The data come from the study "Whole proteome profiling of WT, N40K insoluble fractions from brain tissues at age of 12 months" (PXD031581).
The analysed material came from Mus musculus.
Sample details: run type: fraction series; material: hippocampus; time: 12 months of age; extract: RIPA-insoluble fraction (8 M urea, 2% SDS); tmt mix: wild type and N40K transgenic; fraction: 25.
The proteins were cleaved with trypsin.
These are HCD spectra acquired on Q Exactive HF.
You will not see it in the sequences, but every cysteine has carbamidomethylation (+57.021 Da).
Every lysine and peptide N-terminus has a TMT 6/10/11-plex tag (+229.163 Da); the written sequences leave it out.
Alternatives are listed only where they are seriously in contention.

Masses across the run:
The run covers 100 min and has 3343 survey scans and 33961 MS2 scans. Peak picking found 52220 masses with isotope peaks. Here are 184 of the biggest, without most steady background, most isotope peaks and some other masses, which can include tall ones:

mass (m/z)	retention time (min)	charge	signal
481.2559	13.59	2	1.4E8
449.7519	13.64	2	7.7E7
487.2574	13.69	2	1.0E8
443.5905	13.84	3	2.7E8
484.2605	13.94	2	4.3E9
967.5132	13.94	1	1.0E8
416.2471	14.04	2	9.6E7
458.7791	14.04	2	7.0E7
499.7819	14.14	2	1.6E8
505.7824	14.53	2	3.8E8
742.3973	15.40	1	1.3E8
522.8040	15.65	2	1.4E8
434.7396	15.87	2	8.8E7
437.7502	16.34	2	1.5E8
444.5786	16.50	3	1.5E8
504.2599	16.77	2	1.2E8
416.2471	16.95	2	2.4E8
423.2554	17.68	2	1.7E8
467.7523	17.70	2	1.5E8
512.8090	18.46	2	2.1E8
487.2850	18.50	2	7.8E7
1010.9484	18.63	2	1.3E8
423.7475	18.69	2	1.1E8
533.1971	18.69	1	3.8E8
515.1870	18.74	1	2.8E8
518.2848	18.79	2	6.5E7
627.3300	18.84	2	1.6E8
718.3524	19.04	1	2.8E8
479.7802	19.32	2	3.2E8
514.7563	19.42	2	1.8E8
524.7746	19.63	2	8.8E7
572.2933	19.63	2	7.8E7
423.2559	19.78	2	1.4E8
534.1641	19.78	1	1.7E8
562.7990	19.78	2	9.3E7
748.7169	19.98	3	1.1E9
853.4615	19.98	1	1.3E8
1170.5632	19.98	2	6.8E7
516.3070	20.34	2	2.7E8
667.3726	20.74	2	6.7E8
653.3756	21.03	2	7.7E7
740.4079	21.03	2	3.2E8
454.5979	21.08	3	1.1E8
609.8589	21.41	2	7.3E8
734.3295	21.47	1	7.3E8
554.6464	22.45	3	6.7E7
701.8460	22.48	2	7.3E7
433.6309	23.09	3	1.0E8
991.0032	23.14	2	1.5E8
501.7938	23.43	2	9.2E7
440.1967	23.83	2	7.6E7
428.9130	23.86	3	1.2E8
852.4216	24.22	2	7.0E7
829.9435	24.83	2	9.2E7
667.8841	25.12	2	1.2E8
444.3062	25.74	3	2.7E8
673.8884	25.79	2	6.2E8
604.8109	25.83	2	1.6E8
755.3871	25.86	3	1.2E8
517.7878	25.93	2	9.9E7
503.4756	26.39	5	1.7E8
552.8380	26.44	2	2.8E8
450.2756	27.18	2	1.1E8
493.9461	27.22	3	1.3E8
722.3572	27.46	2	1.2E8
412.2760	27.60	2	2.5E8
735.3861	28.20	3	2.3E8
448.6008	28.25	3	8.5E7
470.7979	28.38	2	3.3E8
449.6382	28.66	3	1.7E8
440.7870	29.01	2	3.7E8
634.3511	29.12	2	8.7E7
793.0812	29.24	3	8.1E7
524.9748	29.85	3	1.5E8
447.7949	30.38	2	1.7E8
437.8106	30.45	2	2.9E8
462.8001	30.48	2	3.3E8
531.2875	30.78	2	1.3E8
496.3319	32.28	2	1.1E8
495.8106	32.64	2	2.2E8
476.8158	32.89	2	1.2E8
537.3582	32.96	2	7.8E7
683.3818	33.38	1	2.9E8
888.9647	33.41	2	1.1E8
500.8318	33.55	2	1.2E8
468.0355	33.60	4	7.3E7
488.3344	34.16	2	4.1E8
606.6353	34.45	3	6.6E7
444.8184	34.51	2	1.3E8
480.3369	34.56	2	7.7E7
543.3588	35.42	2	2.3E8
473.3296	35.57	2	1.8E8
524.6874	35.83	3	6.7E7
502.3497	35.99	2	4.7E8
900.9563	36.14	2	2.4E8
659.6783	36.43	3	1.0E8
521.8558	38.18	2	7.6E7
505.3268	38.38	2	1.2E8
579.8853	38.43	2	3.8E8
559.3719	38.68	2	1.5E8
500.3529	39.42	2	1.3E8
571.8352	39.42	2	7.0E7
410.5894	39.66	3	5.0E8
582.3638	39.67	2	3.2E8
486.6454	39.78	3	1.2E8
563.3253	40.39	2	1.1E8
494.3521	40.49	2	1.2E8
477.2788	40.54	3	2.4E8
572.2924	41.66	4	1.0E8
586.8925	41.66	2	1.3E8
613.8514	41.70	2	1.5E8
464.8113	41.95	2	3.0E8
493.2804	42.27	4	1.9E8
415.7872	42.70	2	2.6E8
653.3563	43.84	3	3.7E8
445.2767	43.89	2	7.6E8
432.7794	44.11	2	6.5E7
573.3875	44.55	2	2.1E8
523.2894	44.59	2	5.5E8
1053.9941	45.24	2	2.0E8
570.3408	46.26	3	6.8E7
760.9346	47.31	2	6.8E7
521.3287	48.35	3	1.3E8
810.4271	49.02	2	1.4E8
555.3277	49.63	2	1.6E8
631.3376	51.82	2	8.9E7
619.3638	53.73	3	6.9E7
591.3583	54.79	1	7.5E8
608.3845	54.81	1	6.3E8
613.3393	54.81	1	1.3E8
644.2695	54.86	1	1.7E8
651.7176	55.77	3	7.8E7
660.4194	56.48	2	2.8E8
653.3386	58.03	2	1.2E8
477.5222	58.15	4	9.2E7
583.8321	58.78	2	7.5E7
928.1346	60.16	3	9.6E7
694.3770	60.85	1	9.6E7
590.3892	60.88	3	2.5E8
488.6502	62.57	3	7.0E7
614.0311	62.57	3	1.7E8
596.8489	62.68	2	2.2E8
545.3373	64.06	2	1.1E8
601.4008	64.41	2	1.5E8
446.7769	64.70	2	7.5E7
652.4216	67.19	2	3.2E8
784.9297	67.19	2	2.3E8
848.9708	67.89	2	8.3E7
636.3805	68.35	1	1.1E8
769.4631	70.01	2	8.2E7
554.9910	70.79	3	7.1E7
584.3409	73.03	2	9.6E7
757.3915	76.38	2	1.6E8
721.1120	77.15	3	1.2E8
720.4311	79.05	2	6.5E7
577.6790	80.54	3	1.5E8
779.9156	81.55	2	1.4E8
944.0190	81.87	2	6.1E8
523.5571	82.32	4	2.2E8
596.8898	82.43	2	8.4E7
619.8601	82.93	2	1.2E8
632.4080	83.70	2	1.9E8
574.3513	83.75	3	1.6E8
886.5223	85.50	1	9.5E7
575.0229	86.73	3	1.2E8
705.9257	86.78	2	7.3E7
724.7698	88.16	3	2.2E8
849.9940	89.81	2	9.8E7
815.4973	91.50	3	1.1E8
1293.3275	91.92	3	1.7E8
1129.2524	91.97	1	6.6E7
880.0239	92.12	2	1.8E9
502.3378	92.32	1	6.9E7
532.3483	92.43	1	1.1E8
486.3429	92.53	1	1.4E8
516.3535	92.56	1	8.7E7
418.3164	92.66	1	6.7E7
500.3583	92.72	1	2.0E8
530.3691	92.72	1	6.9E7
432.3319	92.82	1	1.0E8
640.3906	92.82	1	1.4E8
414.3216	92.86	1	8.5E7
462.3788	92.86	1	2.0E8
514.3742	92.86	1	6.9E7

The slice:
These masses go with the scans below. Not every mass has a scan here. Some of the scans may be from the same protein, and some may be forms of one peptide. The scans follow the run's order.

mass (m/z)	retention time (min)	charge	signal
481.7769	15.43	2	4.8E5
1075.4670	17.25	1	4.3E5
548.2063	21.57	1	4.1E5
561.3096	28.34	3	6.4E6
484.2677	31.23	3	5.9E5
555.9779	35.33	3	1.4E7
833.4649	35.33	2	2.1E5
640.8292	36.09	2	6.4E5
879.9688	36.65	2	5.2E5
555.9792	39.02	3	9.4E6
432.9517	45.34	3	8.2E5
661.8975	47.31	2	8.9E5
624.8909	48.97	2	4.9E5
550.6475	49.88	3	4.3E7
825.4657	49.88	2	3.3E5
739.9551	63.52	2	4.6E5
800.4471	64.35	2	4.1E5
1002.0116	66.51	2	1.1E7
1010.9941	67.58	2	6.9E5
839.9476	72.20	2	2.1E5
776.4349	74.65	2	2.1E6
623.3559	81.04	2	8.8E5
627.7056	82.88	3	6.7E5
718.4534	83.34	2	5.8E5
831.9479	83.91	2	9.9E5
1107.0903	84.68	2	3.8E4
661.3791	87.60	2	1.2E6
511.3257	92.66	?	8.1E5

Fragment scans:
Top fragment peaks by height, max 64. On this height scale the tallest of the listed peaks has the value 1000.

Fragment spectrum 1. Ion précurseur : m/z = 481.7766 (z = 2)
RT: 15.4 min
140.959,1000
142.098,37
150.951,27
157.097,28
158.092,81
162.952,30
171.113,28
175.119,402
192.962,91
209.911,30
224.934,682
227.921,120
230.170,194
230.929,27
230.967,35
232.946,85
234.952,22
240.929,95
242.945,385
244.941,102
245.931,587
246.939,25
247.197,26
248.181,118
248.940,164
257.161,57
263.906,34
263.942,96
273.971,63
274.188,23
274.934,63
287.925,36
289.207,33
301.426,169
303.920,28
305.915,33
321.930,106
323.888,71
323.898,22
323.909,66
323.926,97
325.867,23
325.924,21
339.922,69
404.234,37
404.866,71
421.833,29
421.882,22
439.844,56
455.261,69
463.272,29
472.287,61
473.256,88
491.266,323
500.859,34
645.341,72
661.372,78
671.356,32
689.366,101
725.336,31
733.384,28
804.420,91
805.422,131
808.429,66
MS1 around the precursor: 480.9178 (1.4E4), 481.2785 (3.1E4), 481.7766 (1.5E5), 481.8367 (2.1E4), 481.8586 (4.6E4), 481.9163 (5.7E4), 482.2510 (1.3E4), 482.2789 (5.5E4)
Interpreted peaks: 175.119 = y1, 274.188 = y2, 472.287 = y4, 404.234 = b2, 491.266 = b3, 689.366 = b5, 158.092 = y1-NH3, 257.161 = y2-NH3, 455.261 = y4-NH3, 671.356 = b5-H2O, 289.207 = a1, 463.272 = a3, 661.372 = a5, 230.170 = cleaved tag
Peptide candidates: {"SSSPTVR": "90%"}
From: Huntingtin (Htt, P42859)

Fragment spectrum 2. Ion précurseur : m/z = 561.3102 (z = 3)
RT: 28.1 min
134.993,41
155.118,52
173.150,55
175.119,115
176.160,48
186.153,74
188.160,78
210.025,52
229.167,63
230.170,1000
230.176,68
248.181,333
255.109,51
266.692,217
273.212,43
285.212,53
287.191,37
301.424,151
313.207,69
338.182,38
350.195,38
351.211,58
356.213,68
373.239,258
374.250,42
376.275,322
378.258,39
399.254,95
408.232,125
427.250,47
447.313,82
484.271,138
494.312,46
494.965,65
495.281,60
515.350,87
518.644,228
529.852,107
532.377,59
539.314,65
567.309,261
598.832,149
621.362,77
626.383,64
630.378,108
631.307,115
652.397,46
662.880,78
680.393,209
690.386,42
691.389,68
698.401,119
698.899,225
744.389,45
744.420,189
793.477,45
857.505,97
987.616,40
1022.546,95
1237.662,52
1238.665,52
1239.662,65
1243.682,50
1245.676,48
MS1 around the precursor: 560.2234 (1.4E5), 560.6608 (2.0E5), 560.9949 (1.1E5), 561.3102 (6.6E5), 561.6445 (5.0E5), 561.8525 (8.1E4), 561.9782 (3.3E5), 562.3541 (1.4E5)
Interpreted peaks: 376.275 = y1, 532.377 = y2, 266.692 = y2²⁺, 987.616 = y6, 494.312 = y6²⁺, 515.350 = y2-NH3, 630.378 = y3-NH3, 744.420 = y4-NH3, 857.505 = y5-NH3, 427.250 = b2-CH4SO, 484.271 = b3-CH4SO, 631.307 = b4-CH4SO, 744.389 = b5-CH4SO, 230.170 = cleaved tag
Peptide candidates: {"M(+15.99)NGM(+15.99)LLNDRK": "90%"}
From: Polyadenylate-binding protein 1 (Pabpc1, P29341) (or a close relative)

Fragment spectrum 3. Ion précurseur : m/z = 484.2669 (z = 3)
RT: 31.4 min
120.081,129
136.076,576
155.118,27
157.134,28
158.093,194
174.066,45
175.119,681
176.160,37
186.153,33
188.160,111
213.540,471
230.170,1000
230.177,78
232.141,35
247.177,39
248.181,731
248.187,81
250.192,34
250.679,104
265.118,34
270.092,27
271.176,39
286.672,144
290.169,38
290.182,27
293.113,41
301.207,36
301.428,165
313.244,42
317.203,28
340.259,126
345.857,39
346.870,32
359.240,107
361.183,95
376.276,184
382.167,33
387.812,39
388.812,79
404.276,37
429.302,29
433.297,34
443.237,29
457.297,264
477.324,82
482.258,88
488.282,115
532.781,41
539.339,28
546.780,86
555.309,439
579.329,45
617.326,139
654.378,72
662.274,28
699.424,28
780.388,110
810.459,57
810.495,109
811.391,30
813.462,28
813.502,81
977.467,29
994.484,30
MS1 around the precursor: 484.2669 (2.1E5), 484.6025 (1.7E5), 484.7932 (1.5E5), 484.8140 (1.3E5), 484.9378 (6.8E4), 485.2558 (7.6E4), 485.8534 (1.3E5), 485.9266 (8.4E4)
Interpreted peaks: 175.119 = y1, 359.240 = y3, 488.282 = y4, 617.326 = y5, 780.388 = y6, 994.484 = y8, 301.207 = b1, 286.672 = b3²⁺, 482.258 = b6²⁺, 546.780 = b7²⁺, 158.093 = y1-NH3, 271.176 = y2-NH3, 555.309 = b3-NH3, 654.378 = b4-NH3, 136.076 = Imm-Y, 230.170 = cleaved tag
Peptide candidates: {"ARDVYEEAIR": "99%"}
From: Pre-mRNA-splicing factor SYF1 (Xab2, Q9DCD2)

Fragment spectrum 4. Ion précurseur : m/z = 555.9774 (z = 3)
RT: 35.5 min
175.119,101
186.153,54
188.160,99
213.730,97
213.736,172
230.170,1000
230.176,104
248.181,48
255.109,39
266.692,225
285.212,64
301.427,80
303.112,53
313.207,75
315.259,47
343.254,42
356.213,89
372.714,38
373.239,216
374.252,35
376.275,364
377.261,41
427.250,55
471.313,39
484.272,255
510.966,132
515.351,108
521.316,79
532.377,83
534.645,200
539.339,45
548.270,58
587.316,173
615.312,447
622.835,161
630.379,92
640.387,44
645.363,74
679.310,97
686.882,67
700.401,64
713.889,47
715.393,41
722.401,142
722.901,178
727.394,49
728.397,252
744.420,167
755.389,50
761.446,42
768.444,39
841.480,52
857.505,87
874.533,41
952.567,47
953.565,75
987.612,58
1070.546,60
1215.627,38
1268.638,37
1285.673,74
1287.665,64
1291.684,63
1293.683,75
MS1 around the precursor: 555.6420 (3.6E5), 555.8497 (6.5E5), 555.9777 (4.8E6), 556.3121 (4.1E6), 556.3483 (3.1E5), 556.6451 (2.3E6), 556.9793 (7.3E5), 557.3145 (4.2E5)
Against scan 2, this peptide measures about 16.00 Da lighter. The peaks in common include that scan's y1, y2, y2²⁺ and y6.
Interpreted peaks: 376.275 = y1, 532.377 = y2, 266.692 = y2²⁺, 761.446 = y4, 874.533 = y5, 987.612 = y6, 645.363 = y9²⁺, 548.270 = b3, 679.310 = b4, 515.351 = y2-NH3, 630.379 = y3-NH3, 744.420 = y4-NH3, 372.714 = y4-NH3²⁺, 857.505 = y5-NH3, 427.250 = b2-CH4SO, 484.272 = b3-CH4SO, 615.312 = b4-CH4SO, 728.397 = b5-CH4SO, 841.480 = b6-CH4SO, 1070.546 = b8-CH4SO, 534.645 = parent-CH4SO³⁺, 303.112 = internal-NGM, 230.170 = cleaved tag
Peptide candidates: {"M(+15.99)NGMLLNDRK": "99%"}
From: Polyadenylate-binding protein 1 (Pabpc1, P29341) (or a close relative)

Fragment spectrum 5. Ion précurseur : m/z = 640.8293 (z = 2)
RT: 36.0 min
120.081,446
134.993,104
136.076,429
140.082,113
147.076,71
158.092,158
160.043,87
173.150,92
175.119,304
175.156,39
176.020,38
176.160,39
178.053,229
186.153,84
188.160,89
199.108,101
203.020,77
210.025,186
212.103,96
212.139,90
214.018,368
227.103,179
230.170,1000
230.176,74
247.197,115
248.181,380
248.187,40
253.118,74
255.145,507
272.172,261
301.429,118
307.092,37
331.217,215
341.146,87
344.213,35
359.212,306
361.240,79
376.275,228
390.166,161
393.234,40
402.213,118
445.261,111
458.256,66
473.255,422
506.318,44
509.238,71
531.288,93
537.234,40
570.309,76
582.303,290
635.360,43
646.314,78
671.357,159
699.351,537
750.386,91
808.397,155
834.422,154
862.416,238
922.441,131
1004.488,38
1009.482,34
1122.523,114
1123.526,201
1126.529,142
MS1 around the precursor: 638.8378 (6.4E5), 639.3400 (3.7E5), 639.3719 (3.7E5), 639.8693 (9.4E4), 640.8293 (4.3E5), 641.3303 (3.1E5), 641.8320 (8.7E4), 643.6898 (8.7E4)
Interpreted peaks: 175.119 = y1, 272.172 = y2, 582.303 = y4, 808.397 = y6, 922.441 = y7, 359.212 = b1, 473.255 = b2, 570.309 = b3, 699.351 = b4, 862.416 = b5, 1009.482 = b6, 158.092 = y1-NH3, 255.145 = y2-NH3, 402.213 = y3-NH3, 331.217 = a1, 445.261 = a2, 671.357 = a4, 834.422 = a5, 199.108 = internal-PE-CO, 212.103 = internal-NP, 227.103 = internal-PE, 341.146 = internal-NPE, 390.166 = internal-PEY, 537.234 = internal-PEYF, 120.081 = Imm-F, 136.076 = Imm-Y, 230.170 = cleaved tag
Peptide candidates: {"ENPEYFPR": "99%"}
From: Mitochondrial dynamics protein MID51 (Mief1, Q8BGV8)

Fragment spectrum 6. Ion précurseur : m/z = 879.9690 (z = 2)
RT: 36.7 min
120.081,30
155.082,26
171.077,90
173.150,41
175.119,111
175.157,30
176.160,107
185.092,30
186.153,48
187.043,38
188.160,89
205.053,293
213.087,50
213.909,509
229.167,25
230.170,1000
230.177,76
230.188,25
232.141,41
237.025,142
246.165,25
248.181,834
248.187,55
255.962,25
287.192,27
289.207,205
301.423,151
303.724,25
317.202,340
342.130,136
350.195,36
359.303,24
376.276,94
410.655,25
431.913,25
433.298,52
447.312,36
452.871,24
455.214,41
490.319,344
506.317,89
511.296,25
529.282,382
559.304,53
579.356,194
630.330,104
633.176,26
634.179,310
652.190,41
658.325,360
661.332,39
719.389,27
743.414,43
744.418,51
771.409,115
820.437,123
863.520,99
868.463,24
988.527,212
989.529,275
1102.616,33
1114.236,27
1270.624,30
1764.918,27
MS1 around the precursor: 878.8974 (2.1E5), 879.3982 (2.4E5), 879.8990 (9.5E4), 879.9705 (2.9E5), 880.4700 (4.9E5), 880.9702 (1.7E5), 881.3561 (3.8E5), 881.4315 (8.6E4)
Interpreted peaks: 376.276 = y1, 433.298 = y2, 490.319 = y3, 719.389 = y6, 820.437 = y7, 988.527 = y9, 317.202 = b1, 529.282 = b3, 658.325 = b4, 771.409 = b5, 868.463 = b6, 289.207 = a1, 630.330 = a4, 743.414 = a5, 342.130 = internal-PDE, 455.214 = internal-PDEL, 230.170 = cleaved tag
Peptide candidates: {"SPDELPATGGDGGK": "99%"}
From: Protein diaphanous homolog 1 (Diaph1, O08808)

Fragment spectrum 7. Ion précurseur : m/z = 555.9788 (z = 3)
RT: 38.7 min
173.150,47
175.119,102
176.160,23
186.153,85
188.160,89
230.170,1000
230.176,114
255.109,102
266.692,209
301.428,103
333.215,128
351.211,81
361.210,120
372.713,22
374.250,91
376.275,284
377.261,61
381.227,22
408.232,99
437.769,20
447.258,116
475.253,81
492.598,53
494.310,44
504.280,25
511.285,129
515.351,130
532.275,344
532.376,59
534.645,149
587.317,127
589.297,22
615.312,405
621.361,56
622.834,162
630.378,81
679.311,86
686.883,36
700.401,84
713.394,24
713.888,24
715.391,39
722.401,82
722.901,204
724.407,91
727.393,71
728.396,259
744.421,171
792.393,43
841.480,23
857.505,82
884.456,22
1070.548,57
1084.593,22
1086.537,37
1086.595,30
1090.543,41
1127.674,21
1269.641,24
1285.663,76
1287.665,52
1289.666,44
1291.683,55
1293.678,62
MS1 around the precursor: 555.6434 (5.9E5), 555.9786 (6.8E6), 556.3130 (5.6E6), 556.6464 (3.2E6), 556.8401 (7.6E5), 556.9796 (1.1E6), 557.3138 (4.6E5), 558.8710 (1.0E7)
The same precursor as scan 4, but 3 min later. A modification may sit on another residue here, which would move the fragments between the two sites. Shared peaks include scan 4's b4, y1, y2 and y2²⁺.
Interpreted peaks: 376.275 = y1, 532.376 = y2, 266.692 = y2²⁺, 381.227 = y4²⁺, 437.769 = y5²⁺, 494.310 = y6²⁺, 361.210 = b1, 475.253 = b2, 532.275 = b3, 679.311 = b4, 792.393 = b5, 515.351 = y2-NH3, 630.378 = y3-NH3, 744.421 = y4-NH3, 372.713 = y4-NH3²⁺, 857.505 = y5-NH3, 1127.674 = y8-CH4SO, 615.312 = b4-CH4SO, 728.396 = b5-CH4SO, 841.480 = b6-CH4SO, 1070.548 = b8-CH4SO, 333.215 = a1, 447.258 = a2, 504.280 = a3, 534.645 = parent-CH4SO³⁺, 230.170 = cleaved tag
Peptide candidates: {"MNGM(+15.99)LLNDRK": "99%"}
From: Polyadenylate-binding protein 1 (Pabpc1, P29341) (or a close relative)

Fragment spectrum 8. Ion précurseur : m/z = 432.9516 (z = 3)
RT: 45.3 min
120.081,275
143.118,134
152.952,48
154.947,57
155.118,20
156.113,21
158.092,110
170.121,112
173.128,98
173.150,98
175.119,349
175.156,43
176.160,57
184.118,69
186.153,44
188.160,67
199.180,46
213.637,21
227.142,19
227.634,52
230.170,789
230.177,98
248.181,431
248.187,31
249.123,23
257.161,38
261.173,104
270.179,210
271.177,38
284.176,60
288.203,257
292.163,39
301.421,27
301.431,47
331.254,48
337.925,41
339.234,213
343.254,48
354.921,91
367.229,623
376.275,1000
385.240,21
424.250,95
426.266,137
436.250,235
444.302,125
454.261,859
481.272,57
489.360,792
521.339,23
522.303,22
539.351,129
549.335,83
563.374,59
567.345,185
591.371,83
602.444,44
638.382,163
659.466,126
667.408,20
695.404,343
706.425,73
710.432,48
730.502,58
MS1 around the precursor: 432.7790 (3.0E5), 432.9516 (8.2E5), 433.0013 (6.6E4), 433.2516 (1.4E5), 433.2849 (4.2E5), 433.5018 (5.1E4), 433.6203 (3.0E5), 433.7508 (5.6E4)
Interpreted peaks: 376.275 = y1, 489.360 = y2, 602.444 = y3, 659.466 = y4, 730.502 = y5, 367.229 = b1, 184.118 = b1²⁺, 454.261 = b2, 227.634 = b2²⁺, 567.345 = b3, 284.176 = b3²⁺, 638.382 = b4, 695.404 = b5, 436.250 = b2-H2O, 549.335 = b3-H2O, 339.234 = a1, 426.266 = a2, 539.351 = a3, 667.408 = a5, 230.170 = cleaved tag
Peptide candidates: {"HSIAGIIK": "99%"}
From: Tyrosine-protein kinase Fer (Fer, P70451)

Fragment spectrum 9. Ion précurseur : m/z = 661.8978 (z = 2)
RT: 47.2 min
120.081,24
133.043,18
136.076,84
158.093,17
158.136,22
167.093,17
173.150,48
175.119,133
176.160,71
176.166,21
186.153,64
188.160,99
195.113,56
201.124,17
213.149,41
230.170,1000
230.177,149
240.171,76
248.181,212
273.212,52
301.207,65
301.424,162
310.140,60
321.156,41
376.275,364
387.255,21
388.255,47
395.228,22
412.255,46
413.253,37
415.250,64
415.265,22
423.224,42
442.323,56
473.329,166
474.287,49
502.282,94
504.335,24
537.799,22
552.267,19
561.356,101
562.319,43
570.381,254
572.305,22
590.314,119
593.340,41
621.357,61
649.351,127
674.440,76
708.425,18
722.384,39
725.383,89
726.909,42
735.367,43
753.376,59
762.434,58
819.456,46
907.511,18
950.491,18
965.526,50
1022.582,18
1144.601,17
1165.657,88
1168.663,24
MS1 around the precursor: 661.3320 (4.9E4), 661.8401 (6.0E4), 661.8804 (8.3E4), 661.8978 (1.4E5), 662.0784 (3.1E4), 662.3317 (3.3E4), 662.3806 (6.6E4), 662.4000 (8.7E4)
Interpreted peaks: 376.275 = y1, 504.335 = y2, 561.356 = y3, 674.440 = y4, 1022.582 = y7, 301.207 = b1, 415.250 = b2, 502.282 = b3, 649.351 = b4, 762.434 = b5, 819.456 = b6, 273.212 = a1, 387.255 = a2, 474.287 = a3, 621.357 = a4, 120.081 = Imm-F, 230.170 = cleaved tag
Peptide candidates: {"ANSFLGQK": "99%"}
From: Complement C4-A (C4a, A0AAQ4VMX2) (or a close relative)
Probable second peptide in the scan: WSSYPPK/2 at m/z 661.88, with 473.329 = y2, 570.381 = y3, 590.314 = b3, 753.376 = b4, 907.511 = y6

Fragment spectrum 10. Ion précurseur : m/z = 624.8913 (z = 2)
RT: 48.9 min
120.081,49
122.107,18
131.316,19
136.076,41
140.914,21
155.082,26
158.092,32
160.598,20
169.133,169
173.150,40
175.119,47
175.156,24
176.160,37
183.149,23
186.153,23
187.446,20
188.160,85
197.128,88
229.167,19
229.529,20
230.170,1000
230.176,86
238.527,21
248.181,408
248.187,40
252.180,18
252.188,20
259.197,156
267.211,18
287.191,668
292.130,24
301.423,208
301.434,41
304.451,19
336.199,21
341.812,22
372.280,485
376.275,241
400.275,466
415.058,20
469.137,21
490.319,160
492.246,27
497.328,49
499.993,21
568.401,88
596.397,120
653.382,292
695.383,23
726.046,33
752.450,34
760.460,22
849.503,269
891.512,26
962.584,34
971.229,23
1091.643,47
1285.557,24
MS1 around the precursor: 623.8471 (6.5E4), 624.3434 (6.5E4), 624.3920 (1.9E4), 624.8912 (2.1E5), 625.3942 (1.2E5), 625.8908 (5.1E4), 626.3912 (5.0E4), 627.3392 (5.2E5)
Interpreted peaks: 376.275 = y1, 490.319 = y2, 653.382 = y3, 752.450 = y4, 849.503 = y5, 962.584 = y6, 287.191 = b1, 400.275 = b2, 497.328 = b3, 596.397 = b4, 259.197 = a1, 372.280 = a2, 568.401 = a4, 169.133 = internal-PV-CO, 197.128 = internal-PV, 136.076 = Imm-Y, 230.170 = cleaved tag
Peptide candidates: {"GLPVYNK": "99%"}
From: DET1- and DDB1-associated protein 1 (Dda1, Q9D9Z5)

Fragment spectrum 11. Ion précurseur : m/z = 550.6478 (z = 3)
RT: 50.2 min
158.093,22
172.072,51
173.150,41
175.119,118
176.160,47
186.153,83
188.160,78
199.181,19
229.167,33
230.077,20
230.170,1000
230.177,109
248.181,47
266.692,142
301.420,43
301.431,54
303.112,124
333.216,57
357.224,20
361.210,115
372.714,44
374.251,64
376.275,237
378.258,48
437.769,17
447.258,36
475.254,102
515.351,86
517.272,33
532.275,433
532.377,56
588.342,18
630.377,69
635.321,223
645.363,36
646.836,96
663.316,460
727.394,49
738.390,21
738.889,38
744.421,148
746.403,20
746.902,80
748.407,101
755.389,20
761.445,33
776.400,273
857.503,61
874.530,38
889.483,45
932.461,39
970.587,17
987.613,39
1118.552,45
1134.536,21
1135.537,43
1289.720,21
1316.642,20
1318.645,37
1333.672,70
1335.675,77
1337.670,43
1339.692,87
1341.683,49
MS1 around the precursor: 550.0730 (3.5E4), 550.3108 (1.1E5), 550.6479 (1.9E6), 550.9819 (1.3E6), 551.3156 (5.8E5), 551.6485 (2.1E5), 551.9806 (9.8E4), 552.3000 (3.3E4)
Compared with scan 4, this peptide measures about 15.99 Da lighter. Shared peaks include that scan's y1, y2, y2²⁺, y4, y5, y6 and y9²⁺. Shifted by that mass: scan 4's b3 to 532.275, b4 to 663.316.
Interpreted peaks: 376.275 = y1, 532.377 = y2, 266.692 = y2²⁺, 761.445 = y4, 874.530 = y5, 437.769 = y5²⁺, 987.613 = y6, 588.342 = y8²⁺, 1289.720 = y9, 645.363 = y9²⁺, 361.210 = b1, 475.254 = b2, 532.275 = b3, 663.316 = b4, 776.400 = b5, 889.483 = b6, 1118.552 = b8, 515.351 = y2-NH3, 630.377 = y3-NH3, 744.421 = y4-NH3, 372.714 = y4-NH3²⁺, 857.503 = y5-NH3, 970.587 = y6-NH3, 333.216 = a1, 447.258 = a2, 635.321 = a4, 748.407 = a5, 172.072 = internal-NG, 230.077 = internal-ND, 303.112 = internal-NGM, 230.170 = cleaved tag
Peptide candidates: {"MNGMLLNDRK": "99%"}
From: Polyadenylate-binding protein 1 (Pabpc1, P29341) (or a close relative)

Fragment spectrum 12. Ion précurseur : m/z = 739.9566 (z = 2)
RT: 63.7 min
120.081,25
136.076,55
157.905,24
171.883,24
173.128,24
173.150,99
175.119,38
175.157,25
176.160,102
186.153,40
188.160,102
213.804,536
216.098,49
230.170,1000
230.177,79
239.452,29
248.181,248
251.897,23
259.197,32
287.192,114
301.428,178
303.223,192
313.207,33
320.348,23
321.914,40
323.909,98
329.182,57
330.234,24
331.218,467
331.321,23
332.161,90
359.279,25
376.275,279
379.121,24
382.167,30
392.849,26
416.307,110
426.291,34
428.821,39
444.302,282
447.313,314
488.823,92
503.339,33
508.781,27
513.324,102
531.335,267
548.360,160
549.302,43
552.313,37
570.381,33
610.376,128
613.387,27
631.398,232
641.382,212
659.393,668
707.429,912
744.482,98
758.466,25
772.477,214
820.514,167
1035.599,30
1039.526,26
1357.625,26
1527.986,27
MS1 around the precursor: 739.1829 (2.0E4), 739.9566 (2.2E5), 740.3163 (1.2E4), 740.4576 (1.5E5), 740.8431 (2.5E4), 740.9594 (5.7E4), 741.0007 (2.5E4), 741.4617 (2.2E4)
Interpreted peaks: 376.275 = y1, 447.313 = y2, 610.376 = y3, 707.429 = y4, 820.514 = y5, 1035.599 = y7, 331.218 = b1, 444.302 = b2, 531.335 = b3, 659.393 = b4, 772.477 = b5, 426.291 = b2-H2O, 513.324 = b3-H2O, 641.382 = b4-H2O, 303.223 = a1, 416.307 = a2, 503.339 = a3, 631.398 = a4, 744.482 = a5, 216.098 = internal-SQ, 329.182 = internal-LSQ, 332.161 = internal-PYA, 136.076 = Imm-Y, 230.170 = cleaved tag
Peptide candidates: {"TLSQLPYAK": "99%"}
From: E3 ubiquitin-protein ligase SH3RF3 (Sh3rf3, Q8C120)

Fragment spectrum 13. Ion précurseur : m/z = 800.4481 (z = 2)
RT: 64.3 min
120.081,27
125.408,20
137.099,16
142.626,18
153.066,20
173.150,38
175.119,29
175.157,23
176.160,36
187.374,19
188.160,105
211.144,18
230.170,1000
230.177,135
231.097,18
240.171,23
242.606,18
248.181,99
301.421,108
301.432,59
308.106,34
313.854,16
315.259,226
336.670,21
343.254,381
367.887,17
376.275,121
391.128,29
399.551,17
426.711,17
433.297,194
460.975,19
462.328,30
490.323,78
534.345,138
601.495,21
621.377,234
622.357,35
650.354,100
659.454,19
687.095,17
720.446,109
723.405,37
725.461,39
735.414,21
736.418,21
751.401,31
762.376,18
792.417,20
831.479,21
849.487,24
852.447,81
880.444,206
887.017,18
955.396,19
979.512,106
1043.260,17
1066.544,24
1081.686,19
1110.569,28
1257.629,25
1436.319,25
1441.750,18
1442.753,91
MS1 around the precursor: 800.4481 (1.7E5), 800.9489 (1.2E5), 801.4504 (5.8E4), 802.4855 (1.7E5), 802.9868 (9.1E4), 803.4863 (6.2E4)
Interpreted peaks: 376.275 = y1, 433.297 = y2, 534.345 = y3, 621.377 = y4, 720.446 = y5, 849.487 = y6, 1110.569 = y8, 1257.629 = y9, 343.254 = b1, 490.323 = b2, 650.354 = b3, 751.401 = b4, 880.444 = b5, 979.512 = b6, 1066.544 = b7, 831.479 = y6-H2O, 315.259 = a1, 462.328 = a2, 622.357 = a3, 723.405 = a4, 852.447 = a5, 231.097 = internal-TE, 308.106 = internal-FC, 391.128 = internal-CTE, 120.081 = Imm-F, 230.170 = cleaved tag
Peptide candidates: {"LFCTEVSTGK": "99%"}
From: Netrin receptor DCC (Dcc, P70211)

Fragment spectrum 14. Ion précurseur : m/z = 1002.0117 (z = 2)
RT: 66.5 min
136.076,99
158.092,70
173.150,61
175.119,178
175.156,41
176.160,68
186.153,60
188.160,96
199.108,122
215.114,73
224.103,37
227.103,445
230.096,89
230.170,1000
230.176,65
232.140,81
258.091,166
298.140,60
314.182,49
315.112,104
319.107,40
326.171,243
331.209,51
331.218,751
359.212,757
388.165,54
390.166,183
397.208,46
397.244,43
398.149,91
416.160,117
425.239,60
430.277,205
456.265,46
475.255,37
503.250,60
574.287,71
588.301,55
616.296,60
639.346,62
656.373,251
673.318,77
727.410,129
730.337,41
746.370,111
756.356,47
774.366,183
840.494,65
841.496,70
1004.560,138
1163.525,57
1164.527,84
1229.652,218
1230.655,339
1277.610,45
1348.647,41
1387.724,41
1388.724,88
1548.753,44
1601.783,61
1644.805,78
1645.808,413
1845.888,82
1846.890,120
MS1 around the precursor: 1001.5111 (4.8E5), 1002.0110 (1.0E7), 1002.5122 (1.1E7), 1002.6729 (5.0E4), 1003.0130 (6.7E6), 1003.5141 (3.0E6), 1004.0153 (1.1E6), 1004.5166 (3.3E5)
Interpreted peaks: 175.119 = y1, 232.140 = y2, 331.209 = y3, 430.277 = y4, 656.373 = y6, 727.410 = y7, 840.494 = y8, 1229.652 = y11, 1387.724 = y13, 1644.805 = y15, 359.212 = b1, 456.265 = b2, 616.296 = b3, 673.318 = b4, 774.366 = b5, 1163.525 = b8, 158.092 = y1-NH3, 215.114 = y2-NH3, 314.182 = y3-NH3, 639.346 = y6-NH3, 756.356 = b5-H2O, 331.218 = a1, 588.301 = a3, 746.370 = a5, 199.108 = internal-TP, 227.103 = internal-PE, 230.096 = internal-PC-CO, 258.091 = internal-PC, 298.140 = internal-APE, 315.112 = internal-PCG, 319.107 = internal-CGT, 326.171 = internal-PEV, 390.166 = internal-PEY, 397.208 = internal-APEV, 416.160 = internal-PCGT, 425.239 = internal-PEVV, 503.250 = internal-PEYL, 574.287 = internal-PEYLA, 136.076 = Imm-Y, 230.170 = cleaved tag
Peptide candidates: {"EPCGTPEYLAPEVVGR": "99%"}
From: CaM kinase-like vesicle-associated protein (Camkv, Q3UHL1)

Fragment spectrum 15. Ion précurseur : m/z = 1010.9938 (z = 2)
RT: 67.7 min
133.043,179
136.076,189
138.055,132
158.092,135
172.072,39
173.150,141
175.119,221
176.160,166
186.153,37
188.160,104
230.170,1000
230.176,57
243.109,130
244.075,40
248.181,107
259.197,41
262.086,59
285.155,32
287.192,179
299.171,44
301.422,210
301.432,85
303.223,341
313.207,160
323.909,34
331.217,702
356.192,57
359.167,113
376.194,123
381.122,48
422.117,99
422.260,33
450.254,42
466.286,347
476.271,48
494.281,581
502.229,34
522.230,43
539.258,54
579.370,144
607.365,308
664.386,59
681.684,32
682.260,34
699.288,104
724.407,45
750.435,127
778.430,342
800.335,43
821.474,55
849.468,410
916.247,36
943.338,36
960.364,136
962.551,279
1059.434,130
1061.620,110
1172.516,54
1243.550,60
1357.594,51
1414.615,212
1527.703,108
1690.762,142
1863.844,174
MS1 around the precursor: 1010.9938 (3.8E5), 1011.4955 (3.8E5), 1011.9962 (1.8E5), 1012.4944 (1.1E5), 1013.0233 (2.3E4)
Interpreted peaks: 175.119 = y1, 376.194 = y4, 539.258 = y5, 699.288 = y6, 800.335 = y7, 960.364 = y8, 1059.434 = y9, 1172.516 = y10, 1243.550 = y11, 1357.594 = y12, 1414.615 = y13, 1527.703 = y14, 1690.762 = y15, 331.217 = b1, 494.281 = b2, 607.365 = b3, 664.386 = b4, 778.430 = b5, 849.468 = b6, 962.551 = b7, 1061.620 = b8, 158.092 = y1-NH3, 359.167 = y4-NH3, 522.230 = y5-NH3, 682.260 = y6-NH3, 943.338 = y8-NH3, 476.271 = b2-H2O, 303.223 = a1, 466.286 = a2, 579.370 = a3, 750.435 = a5, 821.474 = a6, 172.072 = internal-GN, 243.109 = internal-GNA, 244.075 = internal-CT-H2O, 262.086 = internal-CT, 285.155 = internal-LGN, 299.171 = internal-NAL, 356.192 = internal-LGNA, 381.122 = internal-CYG, 422.117 = internal-CTC, 133.043 = Imm-C(cam), 136.076 = Imm-Y, 230.170 = cleaved tag
Peptide candidates: {"TYLGNALVCTCYGGSR": "99%"}
From: Fibronectin (Fn1, P11276)

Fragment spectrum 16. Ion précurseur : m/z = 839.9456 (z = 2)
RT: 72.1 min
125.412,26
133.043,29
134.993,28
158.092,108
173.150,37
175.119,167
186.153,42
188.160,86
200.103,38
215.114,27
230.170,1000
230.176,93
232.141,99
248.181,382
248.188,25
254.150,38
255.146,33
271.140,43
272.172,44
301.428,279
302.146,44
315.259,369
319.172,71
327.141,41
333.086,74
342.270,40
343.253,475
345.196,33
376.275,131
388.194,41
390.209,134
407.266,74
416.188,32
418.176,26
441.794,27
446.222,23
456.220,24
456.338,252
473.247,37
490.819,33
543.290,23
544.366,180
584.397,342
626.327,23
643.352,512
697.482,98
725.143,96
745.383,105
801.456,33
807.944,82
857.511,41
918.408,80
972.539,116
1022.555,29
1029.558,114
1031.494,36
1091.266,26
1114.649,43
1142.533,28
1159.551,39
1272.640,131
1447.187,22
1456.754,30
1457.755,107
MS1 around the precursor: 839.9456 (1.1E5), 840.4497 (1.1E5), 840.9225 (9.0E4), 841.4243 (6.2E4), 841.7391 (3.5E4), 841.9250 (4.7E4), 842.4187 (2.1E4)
Interpreted peaks: 175.119 = y1, 232.141 = y2, 319.172 = y3, 390.209 = y4, 343.253 = b1, 456.338 = b2, 584.397 = b3, 697.482 = b4, 857.511 = b5, 972.539 = b6, 1029.558 = b7, 158.092 = y1-NH3, 215.114 = y2-NH3, 302.146 = y3-NH3, 473.247 = y5-CH4SO, 643.352 = y7-CH4SO, 918.408 = y9-CH4SO, 1031.494 = y10-CH4SO, 1159.551 = y11-CH4SO, 1272.640 = y12-CH4SO, 315.259 = a1, 807.944 = parent-CH4SO²⁺, 333.086 = internal-CDG, 133.043 = Imm-C(cam), 230.170 = cleaved tag
Peptide candidates: {"IIQLCDGIM(+15.99)ASGR": "99%"}
From: Huntingtin (Htt, P42859)

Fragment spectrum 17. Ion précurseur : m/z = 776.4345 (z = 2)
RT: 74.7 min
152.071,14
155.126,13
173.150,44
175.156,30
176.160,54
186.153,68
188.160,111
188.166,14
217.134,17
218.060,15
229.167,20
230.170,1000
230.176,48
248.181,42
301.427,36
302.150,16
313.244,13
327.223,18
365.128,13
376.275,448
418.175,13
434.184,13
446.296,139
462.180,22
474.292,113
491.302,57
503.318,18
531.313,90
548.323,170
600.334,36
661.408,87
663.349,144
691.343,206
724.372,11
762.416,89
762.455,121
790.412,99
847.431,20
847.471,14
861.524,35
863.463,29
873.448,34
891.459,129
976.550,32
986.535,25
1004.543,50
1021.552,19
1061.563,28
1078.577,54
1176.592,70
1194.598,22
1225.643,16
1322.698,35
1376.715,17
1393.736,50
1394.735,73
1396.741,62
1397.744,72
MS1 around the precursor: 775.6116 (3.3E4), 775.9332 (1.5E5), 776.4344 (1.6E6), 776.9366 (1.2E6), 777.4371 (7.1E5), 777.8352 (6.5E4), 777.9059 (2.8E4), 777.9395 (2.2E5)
Interpreted peaks: 376.275 = y1, 491.302 = y2, 548.323 = y3, 661.408 = y4, 762.455 = y5, 861.524 = y6, 1021.552 = y7, 1078.577 = y8, 1225.643 = y9, 327.223 = b1, 474.292 = b2, 531.313 = b3, 691.343 = b4, 790.412 = b5, 891.459 = b6, 1004.543 = b7, 1061.563 = b8, 1176.592 = b9, 873.448 = b6-H2O, 986.535 = b7-H2O, 446.296 = a2, 503.318 = a3, 663.349 = a4, 762.416 = a5, 863.463 = a6, 976.550 = a7, 218.060 = internal-GC, 365.128 = internal-FGC, 418.175 = internal-GCVT, 230.170 = cleaved tag
Peptide candidates: {"PFGCVTLGDK": "99%"}
From: CaM kinase-like vesicle-associated protein (Camkv, Q3UHL1)

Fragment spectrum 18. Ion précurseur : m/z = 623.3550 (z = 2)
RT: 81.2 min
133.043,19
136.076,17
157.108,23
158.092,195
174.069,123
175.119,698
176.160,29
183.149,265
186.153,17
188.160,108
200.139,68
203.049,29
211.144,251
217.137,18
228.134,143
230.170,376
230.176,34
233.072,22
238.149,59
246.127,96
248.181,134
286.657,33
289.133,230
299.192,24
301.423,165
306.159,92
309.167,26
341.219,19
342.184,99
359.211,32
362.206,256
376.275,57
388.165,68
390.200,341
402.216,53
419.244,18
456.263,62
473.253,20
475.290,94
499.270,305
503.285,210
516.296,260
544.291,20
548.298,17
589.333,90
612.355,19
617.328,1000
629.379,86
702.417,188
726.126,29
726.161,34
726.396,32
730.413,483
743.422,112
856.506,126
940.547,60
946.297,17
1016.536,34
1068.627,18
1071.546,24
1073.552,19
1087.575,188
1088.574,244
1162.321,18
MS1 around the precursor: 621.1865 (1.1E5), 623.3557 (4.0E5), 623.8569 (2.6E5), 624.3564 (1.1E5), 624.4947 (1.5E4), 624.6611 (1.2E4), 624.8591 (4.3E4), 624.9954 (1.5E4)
Interpreted peaks: 175.119 = y1, 306.159 = y2, 419.244 = y3, 516.296 = y4, 629.379 = y5, 743.422 = y6, 856.506 = y7, 390.200 = b1, 503.285 = b2, 617.328 = b3, 730.413 = b4, 940.547 = b6, 157.108 = y1-H2O, 158.092 = y1-NH3, 289.133 = y2-NH3, 402.216 = y3-NH3, 499.270 = y4-NH3, 612.355 = y5-NH3, 726.396 = y6-NH3, 362.206 = a1, 475.290 = a2, 589.333 = a3, 702.417 = a4, 183.149 = internal-IP-CO, 200.139 = internal-IN-CO, 211.144 = internal-IP, 228.134 = internal-IN, 341.219 = internal-INI, 342.184 = internal-PLM, 133.043 = Imm-C(cam), 230.170 = cleaved tag
Peptide candidates: {"CINIPLMR": "99%"}
From: Sideroflexin-3 (Sfxn3, Q91V61) (or a close relative)

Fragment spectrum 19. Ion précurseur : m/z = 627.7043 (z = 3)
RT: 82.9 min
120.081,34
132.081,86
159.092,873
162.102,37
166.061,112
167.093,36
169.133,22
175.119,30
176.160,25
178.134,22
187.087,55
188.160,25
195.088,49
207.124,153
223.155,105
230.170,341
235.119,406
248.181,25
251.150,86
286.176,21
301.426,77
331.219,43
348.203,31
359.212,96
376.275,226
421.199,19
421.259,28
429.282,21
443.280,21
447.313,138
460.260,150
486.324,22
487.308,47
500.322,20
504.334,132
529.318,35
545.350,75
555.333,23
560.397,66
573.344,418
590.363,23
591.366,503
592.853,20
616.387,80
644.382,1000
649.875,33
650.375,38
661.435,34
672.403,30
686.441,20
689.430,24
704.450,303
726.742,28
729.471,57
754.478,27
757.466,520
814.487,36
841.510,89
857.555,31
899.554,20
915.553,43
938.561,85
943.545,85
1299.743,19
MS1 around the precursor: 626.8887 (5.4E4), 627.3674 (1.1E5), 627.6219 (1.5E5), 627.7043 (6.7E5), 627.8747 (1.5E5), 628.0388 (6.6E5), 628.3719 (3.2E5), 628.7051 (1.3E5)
Interpreted peaks: 376.275 = y1, 504.334 = y2, 591.366 = y3, 704.450 = y4, 841.510 = y5, 421.259 = y5²⁺, 938.561 = y6, 359.212 = b1, 460.260 = b2, 573.344 = b3, 644.382 = b4, 757.466 = b5, 943.545 = b6, 486.324 = y2-H2O, 487.308 = y2-NH3, 686.441 = y4-H2O, 555.333 = b3-H2O, 331.219 = a1, 545.350 = a3, 616.387 = a4, 729.471 = a5, 915.553 = a6, 207.124 = internal-PH-CO, 223.155 = internal-HL-CO, 235.119 = internal-PH, 251.150 = internal-HL, 286.176 = internal-TLA, 348.203 = internal-PHL, 421.199 = internal-WPH, 159.092 = Imm-W, 230.170 = cleaved tag
Peptide candidates: {"ETLAIWPHLSQK": "99%"}
From: Voltage-dependent R-type calcium channel subunit alpha-1E (Cacna1e, Q61290)
Probable second peptide in the scan: RFGVPVIADGGIQNVGHIAK/4 at m/z 627.37, with 447.313 = y2, 560.397 = y3, 590.363 = b3, 689.430 = b4, 754.478 = y5

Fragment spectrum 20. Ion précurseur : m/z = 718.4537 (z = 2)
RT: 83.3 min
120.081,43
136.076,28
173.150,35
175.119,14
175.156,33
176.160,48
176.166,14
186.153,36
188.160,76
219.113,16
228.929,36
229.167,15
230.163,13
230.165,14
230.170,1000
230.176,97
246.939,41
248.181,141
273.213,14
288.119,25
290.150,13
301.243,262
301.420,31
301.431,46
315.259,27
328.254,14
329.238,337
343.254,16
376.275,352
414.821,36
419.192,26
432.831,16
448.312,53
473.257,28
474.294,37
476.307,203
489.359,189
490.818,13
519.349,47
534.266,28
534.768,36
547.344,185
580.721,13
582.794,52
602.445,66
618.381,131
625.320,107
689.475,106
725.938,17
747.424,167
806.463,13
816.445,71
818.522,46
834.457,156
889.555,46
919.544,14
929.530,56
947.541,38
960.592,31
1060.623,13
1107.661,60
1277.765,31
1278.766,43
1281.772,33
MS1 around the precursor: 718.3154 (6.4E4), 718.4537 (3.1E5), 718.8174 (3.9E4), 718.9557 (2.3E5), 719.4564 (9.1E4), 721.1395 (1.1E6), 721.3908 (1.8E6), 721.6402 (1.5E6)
Interpreted peaks: 376.275 = y1, 489.359 = y2, 602.445 = y3, 689.475 = y4, 818.522 = y5, 889.555 = y6, 960.592 = y7, 1107.661 = y8, 329.238 = b1, 476.307 = b2, 547.344 = b3, 618.381 = b4, 747.424 = b5, 834.457 = b6, 947.541 = b7, 1060.623 = b8, 816.445 = b6-H2O, 929.530 = b7-H2O, 301.243 = a1, 448.312 = a2, 519.349 = a3, 806.463 = a6, 919.544 = a7, 219.113 = internal-FA, 288.119 = internal-AES, 290.150 = internal-FAA, 419.192 = internal-FAAE, 120.081 = Imm-F, 230.170 = cleaved tag
Peptide candidates: {"VFAAESIIK": "99%"}
From: Chromobox protein homolog 6 (Cbx6, Q9DBY5)

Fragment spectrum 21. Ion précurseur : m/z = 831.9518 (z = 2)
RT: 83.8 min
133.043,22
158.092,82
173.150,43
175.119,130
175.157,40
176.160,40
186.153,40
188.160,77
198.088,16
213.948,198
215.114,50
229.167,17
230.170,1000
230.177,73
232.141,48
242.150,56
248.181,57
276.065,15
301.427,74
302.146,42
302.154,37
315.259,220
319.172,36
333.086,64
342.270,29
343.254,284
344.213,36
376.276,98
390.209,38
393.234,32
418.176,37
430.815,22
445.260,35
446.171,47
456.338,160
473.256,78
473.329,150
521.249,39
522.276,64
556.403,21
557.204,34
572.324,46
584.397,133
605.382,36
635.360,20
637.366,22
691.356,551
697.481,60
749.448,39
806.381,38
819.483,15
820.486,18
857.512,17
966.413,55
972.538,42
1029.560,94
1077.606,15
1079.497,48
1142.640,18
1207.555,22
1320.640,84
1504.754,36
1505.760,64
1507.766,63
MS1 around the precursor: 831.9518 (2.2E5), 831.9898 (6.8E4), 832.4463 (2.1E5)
Relative to scan 16, this peptide measures about 15.99 Da lighter. Shared peaks include scan 16's b4, b5, b6, b7, y1, y2, y3 and y4.
Interpreted peaks: 175.119 = y1, 232.141 = y2, 319.172 = y3, 390.209 = y4, 521.249 = y5, 691.356 = y7, 806.381 = y8, 966.413 = y9, 1079.497 = y10, 1207.555 = y11, 1320.640 = y12, 343.254 = b1, 456.338 = b2, 584.397 = b3, 697.481 = b4, 857.512 = b5, 972.538 = b6, 1029.560 = b7, 1142.640 = b8, 158.092 = y1-NH3, 215.114 = y2-NH3, 302.146 = y3-NH3, 315.259 = a1, 556.403 = a3, 242.150 = internal-IQ, 276.065 = internal-CD, 302.154 = internal-GIM, 333.086 = internal-CDG, 446.171 = internal-LCDG, 133.043 = Imm-C(cam), 230.170 = cleaved tag
Peptide candidates: {"IIQLCDGIMASGR": "99%"}
From: Huntingtin (Htt, P42859)

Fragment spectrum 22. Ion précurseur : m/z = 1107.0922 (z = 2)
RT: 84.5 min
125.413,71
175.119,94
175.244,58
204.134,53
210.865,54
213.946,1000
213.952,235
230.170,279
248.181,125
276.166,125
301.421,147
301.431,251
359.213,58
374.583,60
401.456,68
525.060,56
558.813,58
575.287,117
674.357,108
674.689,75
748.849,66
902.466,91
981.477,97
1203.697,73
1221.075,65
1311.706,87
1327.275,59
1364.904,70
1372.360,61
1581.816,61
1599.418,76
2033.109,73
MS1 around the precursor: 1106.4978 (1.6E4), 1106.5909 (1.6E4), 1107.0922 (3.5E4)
Interpreted peaks: 175.119 = y1, 359.213 = b1, 575.287 = b3, 674.357 = b4, 902.466 = b6, 230.170 = cleaved tag
Peptide candidates: {"ESEVLDLSIPPEAAATGQR as its M+1 isotope": "75%", "ESEVLDLSIPPEAAATGQ(+0.98)R": "10%"}
The extra dalton could be deamidation or an isotope peak.
From: Chromobox protein homolog 6 (Cbx6, Q9DBY5)

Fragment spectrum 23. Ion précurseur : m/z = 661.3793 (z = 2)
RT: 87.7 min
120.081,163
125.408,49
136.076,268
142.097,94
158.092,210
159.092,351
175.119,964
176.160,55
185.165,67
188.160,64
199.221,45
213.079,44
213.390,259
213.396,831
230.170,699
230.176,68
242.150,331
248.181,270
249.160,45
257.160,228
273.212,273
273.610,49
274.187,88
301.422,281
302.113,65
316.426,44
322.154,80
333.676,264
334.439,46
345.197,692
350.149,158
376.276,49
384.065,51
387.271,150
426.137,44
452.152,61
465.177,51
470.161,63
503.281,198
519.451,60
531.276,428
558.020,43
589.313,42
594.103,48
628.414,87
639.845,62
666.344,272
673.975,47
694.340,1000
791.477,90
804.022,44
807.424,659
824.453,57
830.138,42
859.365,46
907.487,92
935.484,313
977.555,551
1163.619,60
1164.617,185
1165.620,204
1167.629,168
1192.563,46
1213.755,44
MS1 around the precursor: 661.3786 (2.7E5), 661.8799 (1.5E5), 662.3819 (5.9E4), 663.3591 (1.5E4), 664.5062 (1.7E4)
Interpreted peaks: 175.119 = y1, 274.187 = y2, 387.271 = y3, 628.414 = y5, 791.477 = y6, 977.555 = y7, 345.197 = b1, 531.276 = b2, 694.340 = b3, 807.424 = b4, 935.484 = b5, 158.092 = y1-NH3, 257.160 = y2-NH3, 503.281 = a2, 666.344 = a3, 907.487 = a5, 242.150 = internal-LQ, 322.154 = internal-WY-CO, 350.149 = internal-WY, 136.076 = Imm-Y, 159.092 = Imm-W, 230.170 = cleaved tag
Peptide candidates: {"DWYLQLVR": "99%"}
From: Huntingtin (Htt, P42859)

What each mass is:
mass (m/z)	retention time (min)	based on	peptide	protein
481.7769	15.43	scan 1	SSSPTVR	Htt
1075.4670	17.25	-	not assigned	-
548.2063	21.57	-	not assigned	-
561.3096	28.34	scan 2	M(+15.99)NGM(+15.99)LLNDRK	Pabpc1 (or a close relative)
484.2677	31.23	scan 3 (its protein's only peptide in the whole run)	ARDVYEEAIR	Xab2 (rests on one peptide)
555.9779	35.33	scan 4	M(+15.99)NGMLLNDRK	Pabpc1 (or a close relative)
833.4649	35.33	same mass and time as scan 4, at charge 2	M(+15.99)NGMLLNDRK	Pabpc1 (or a close relative)
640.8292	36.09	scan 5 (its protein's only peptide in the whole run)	ENPEYFPR	Mief1 (rests on one peptide)
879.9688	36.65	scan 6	SPDELPATGGDGGK	Diaph1
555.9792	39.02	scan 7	MNGM(+15.99)LLNDRK	Pabpc1 (or a close relative)
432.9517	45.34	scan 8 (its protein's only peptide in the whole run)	HSIAGIIK	Fer (rests on one peptide)
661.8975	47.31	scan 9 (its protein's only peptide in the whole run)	ANSFLGQK	C4a (or a close relative) (rests on one peptide)
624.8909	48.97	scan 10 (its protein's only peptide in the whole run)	GLPVYNK	Dda1 (rests on one peptide)
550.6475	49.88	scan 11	MNGMLLNDRK	Pabpc1 (or a close relative)
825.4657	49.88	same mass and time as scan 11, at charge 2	MNGMLLNDRK	Pabpc1 (or a close relative)
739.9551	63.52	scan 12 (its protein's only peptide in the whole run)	TLSQLPYAK	Sh3rf3 (rests on one peptide)
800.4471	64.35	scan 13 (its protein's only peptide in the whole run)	LFCTEVSTGK	Dcc (rests on one peptide)
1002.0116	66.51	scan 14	EPCGTPEYLAPEVVGR	Camkv
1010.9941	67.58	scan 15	TYLGNALVCTCYGGSR	Fn1
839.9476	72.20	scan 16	IIQLCDGIM(+15.99)ASGR	Htt
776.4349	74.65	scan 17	PFGCVTLGDK	Camkv
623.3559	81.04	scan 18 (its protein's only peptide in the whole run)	CINIPLMR	Sfxn3 (or a close relative) (rests on one peptide)
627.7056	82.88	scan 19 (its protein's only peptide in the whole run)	ETLAIWPHLSQK	Cacna1e (rests on one peptide)
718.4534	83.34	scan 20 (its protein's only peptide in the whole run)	VFAAESIIK	Cbx6 (rests on one peptide)
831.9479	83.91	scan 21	IIQLCDGIMASGR	Htt
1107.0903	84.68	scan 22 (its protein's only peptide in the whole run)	ESEVLDLSIPPEAAATGQR as its M+1 isotope (uncertain)	Cbx6 (rests on one peptide)
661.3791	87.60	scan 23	DWYLQLVR	Htt
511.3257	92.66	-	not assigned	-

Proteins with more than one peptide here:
- Scans 1, 16, 21 and 23: 3 peptides of Huntingtin (Htt, P42859). These scans cover residues 240-246, 1500-1512 and 2077-2084 of its 3119 residues.
- Scans 14 and 17: 2 peptides of CaM kinase-like vesicle-associated protein (Camkv, Q3UHL1). These scans cover residues 2-11 and 179-194 of its 512 residues.
- Scans 20 and 22: 2 peptides of Chromobox protein homolog 6 (Cbx6, Q9DBY5). These scans cover residues 10-18 and 310-328 of its 414 residues.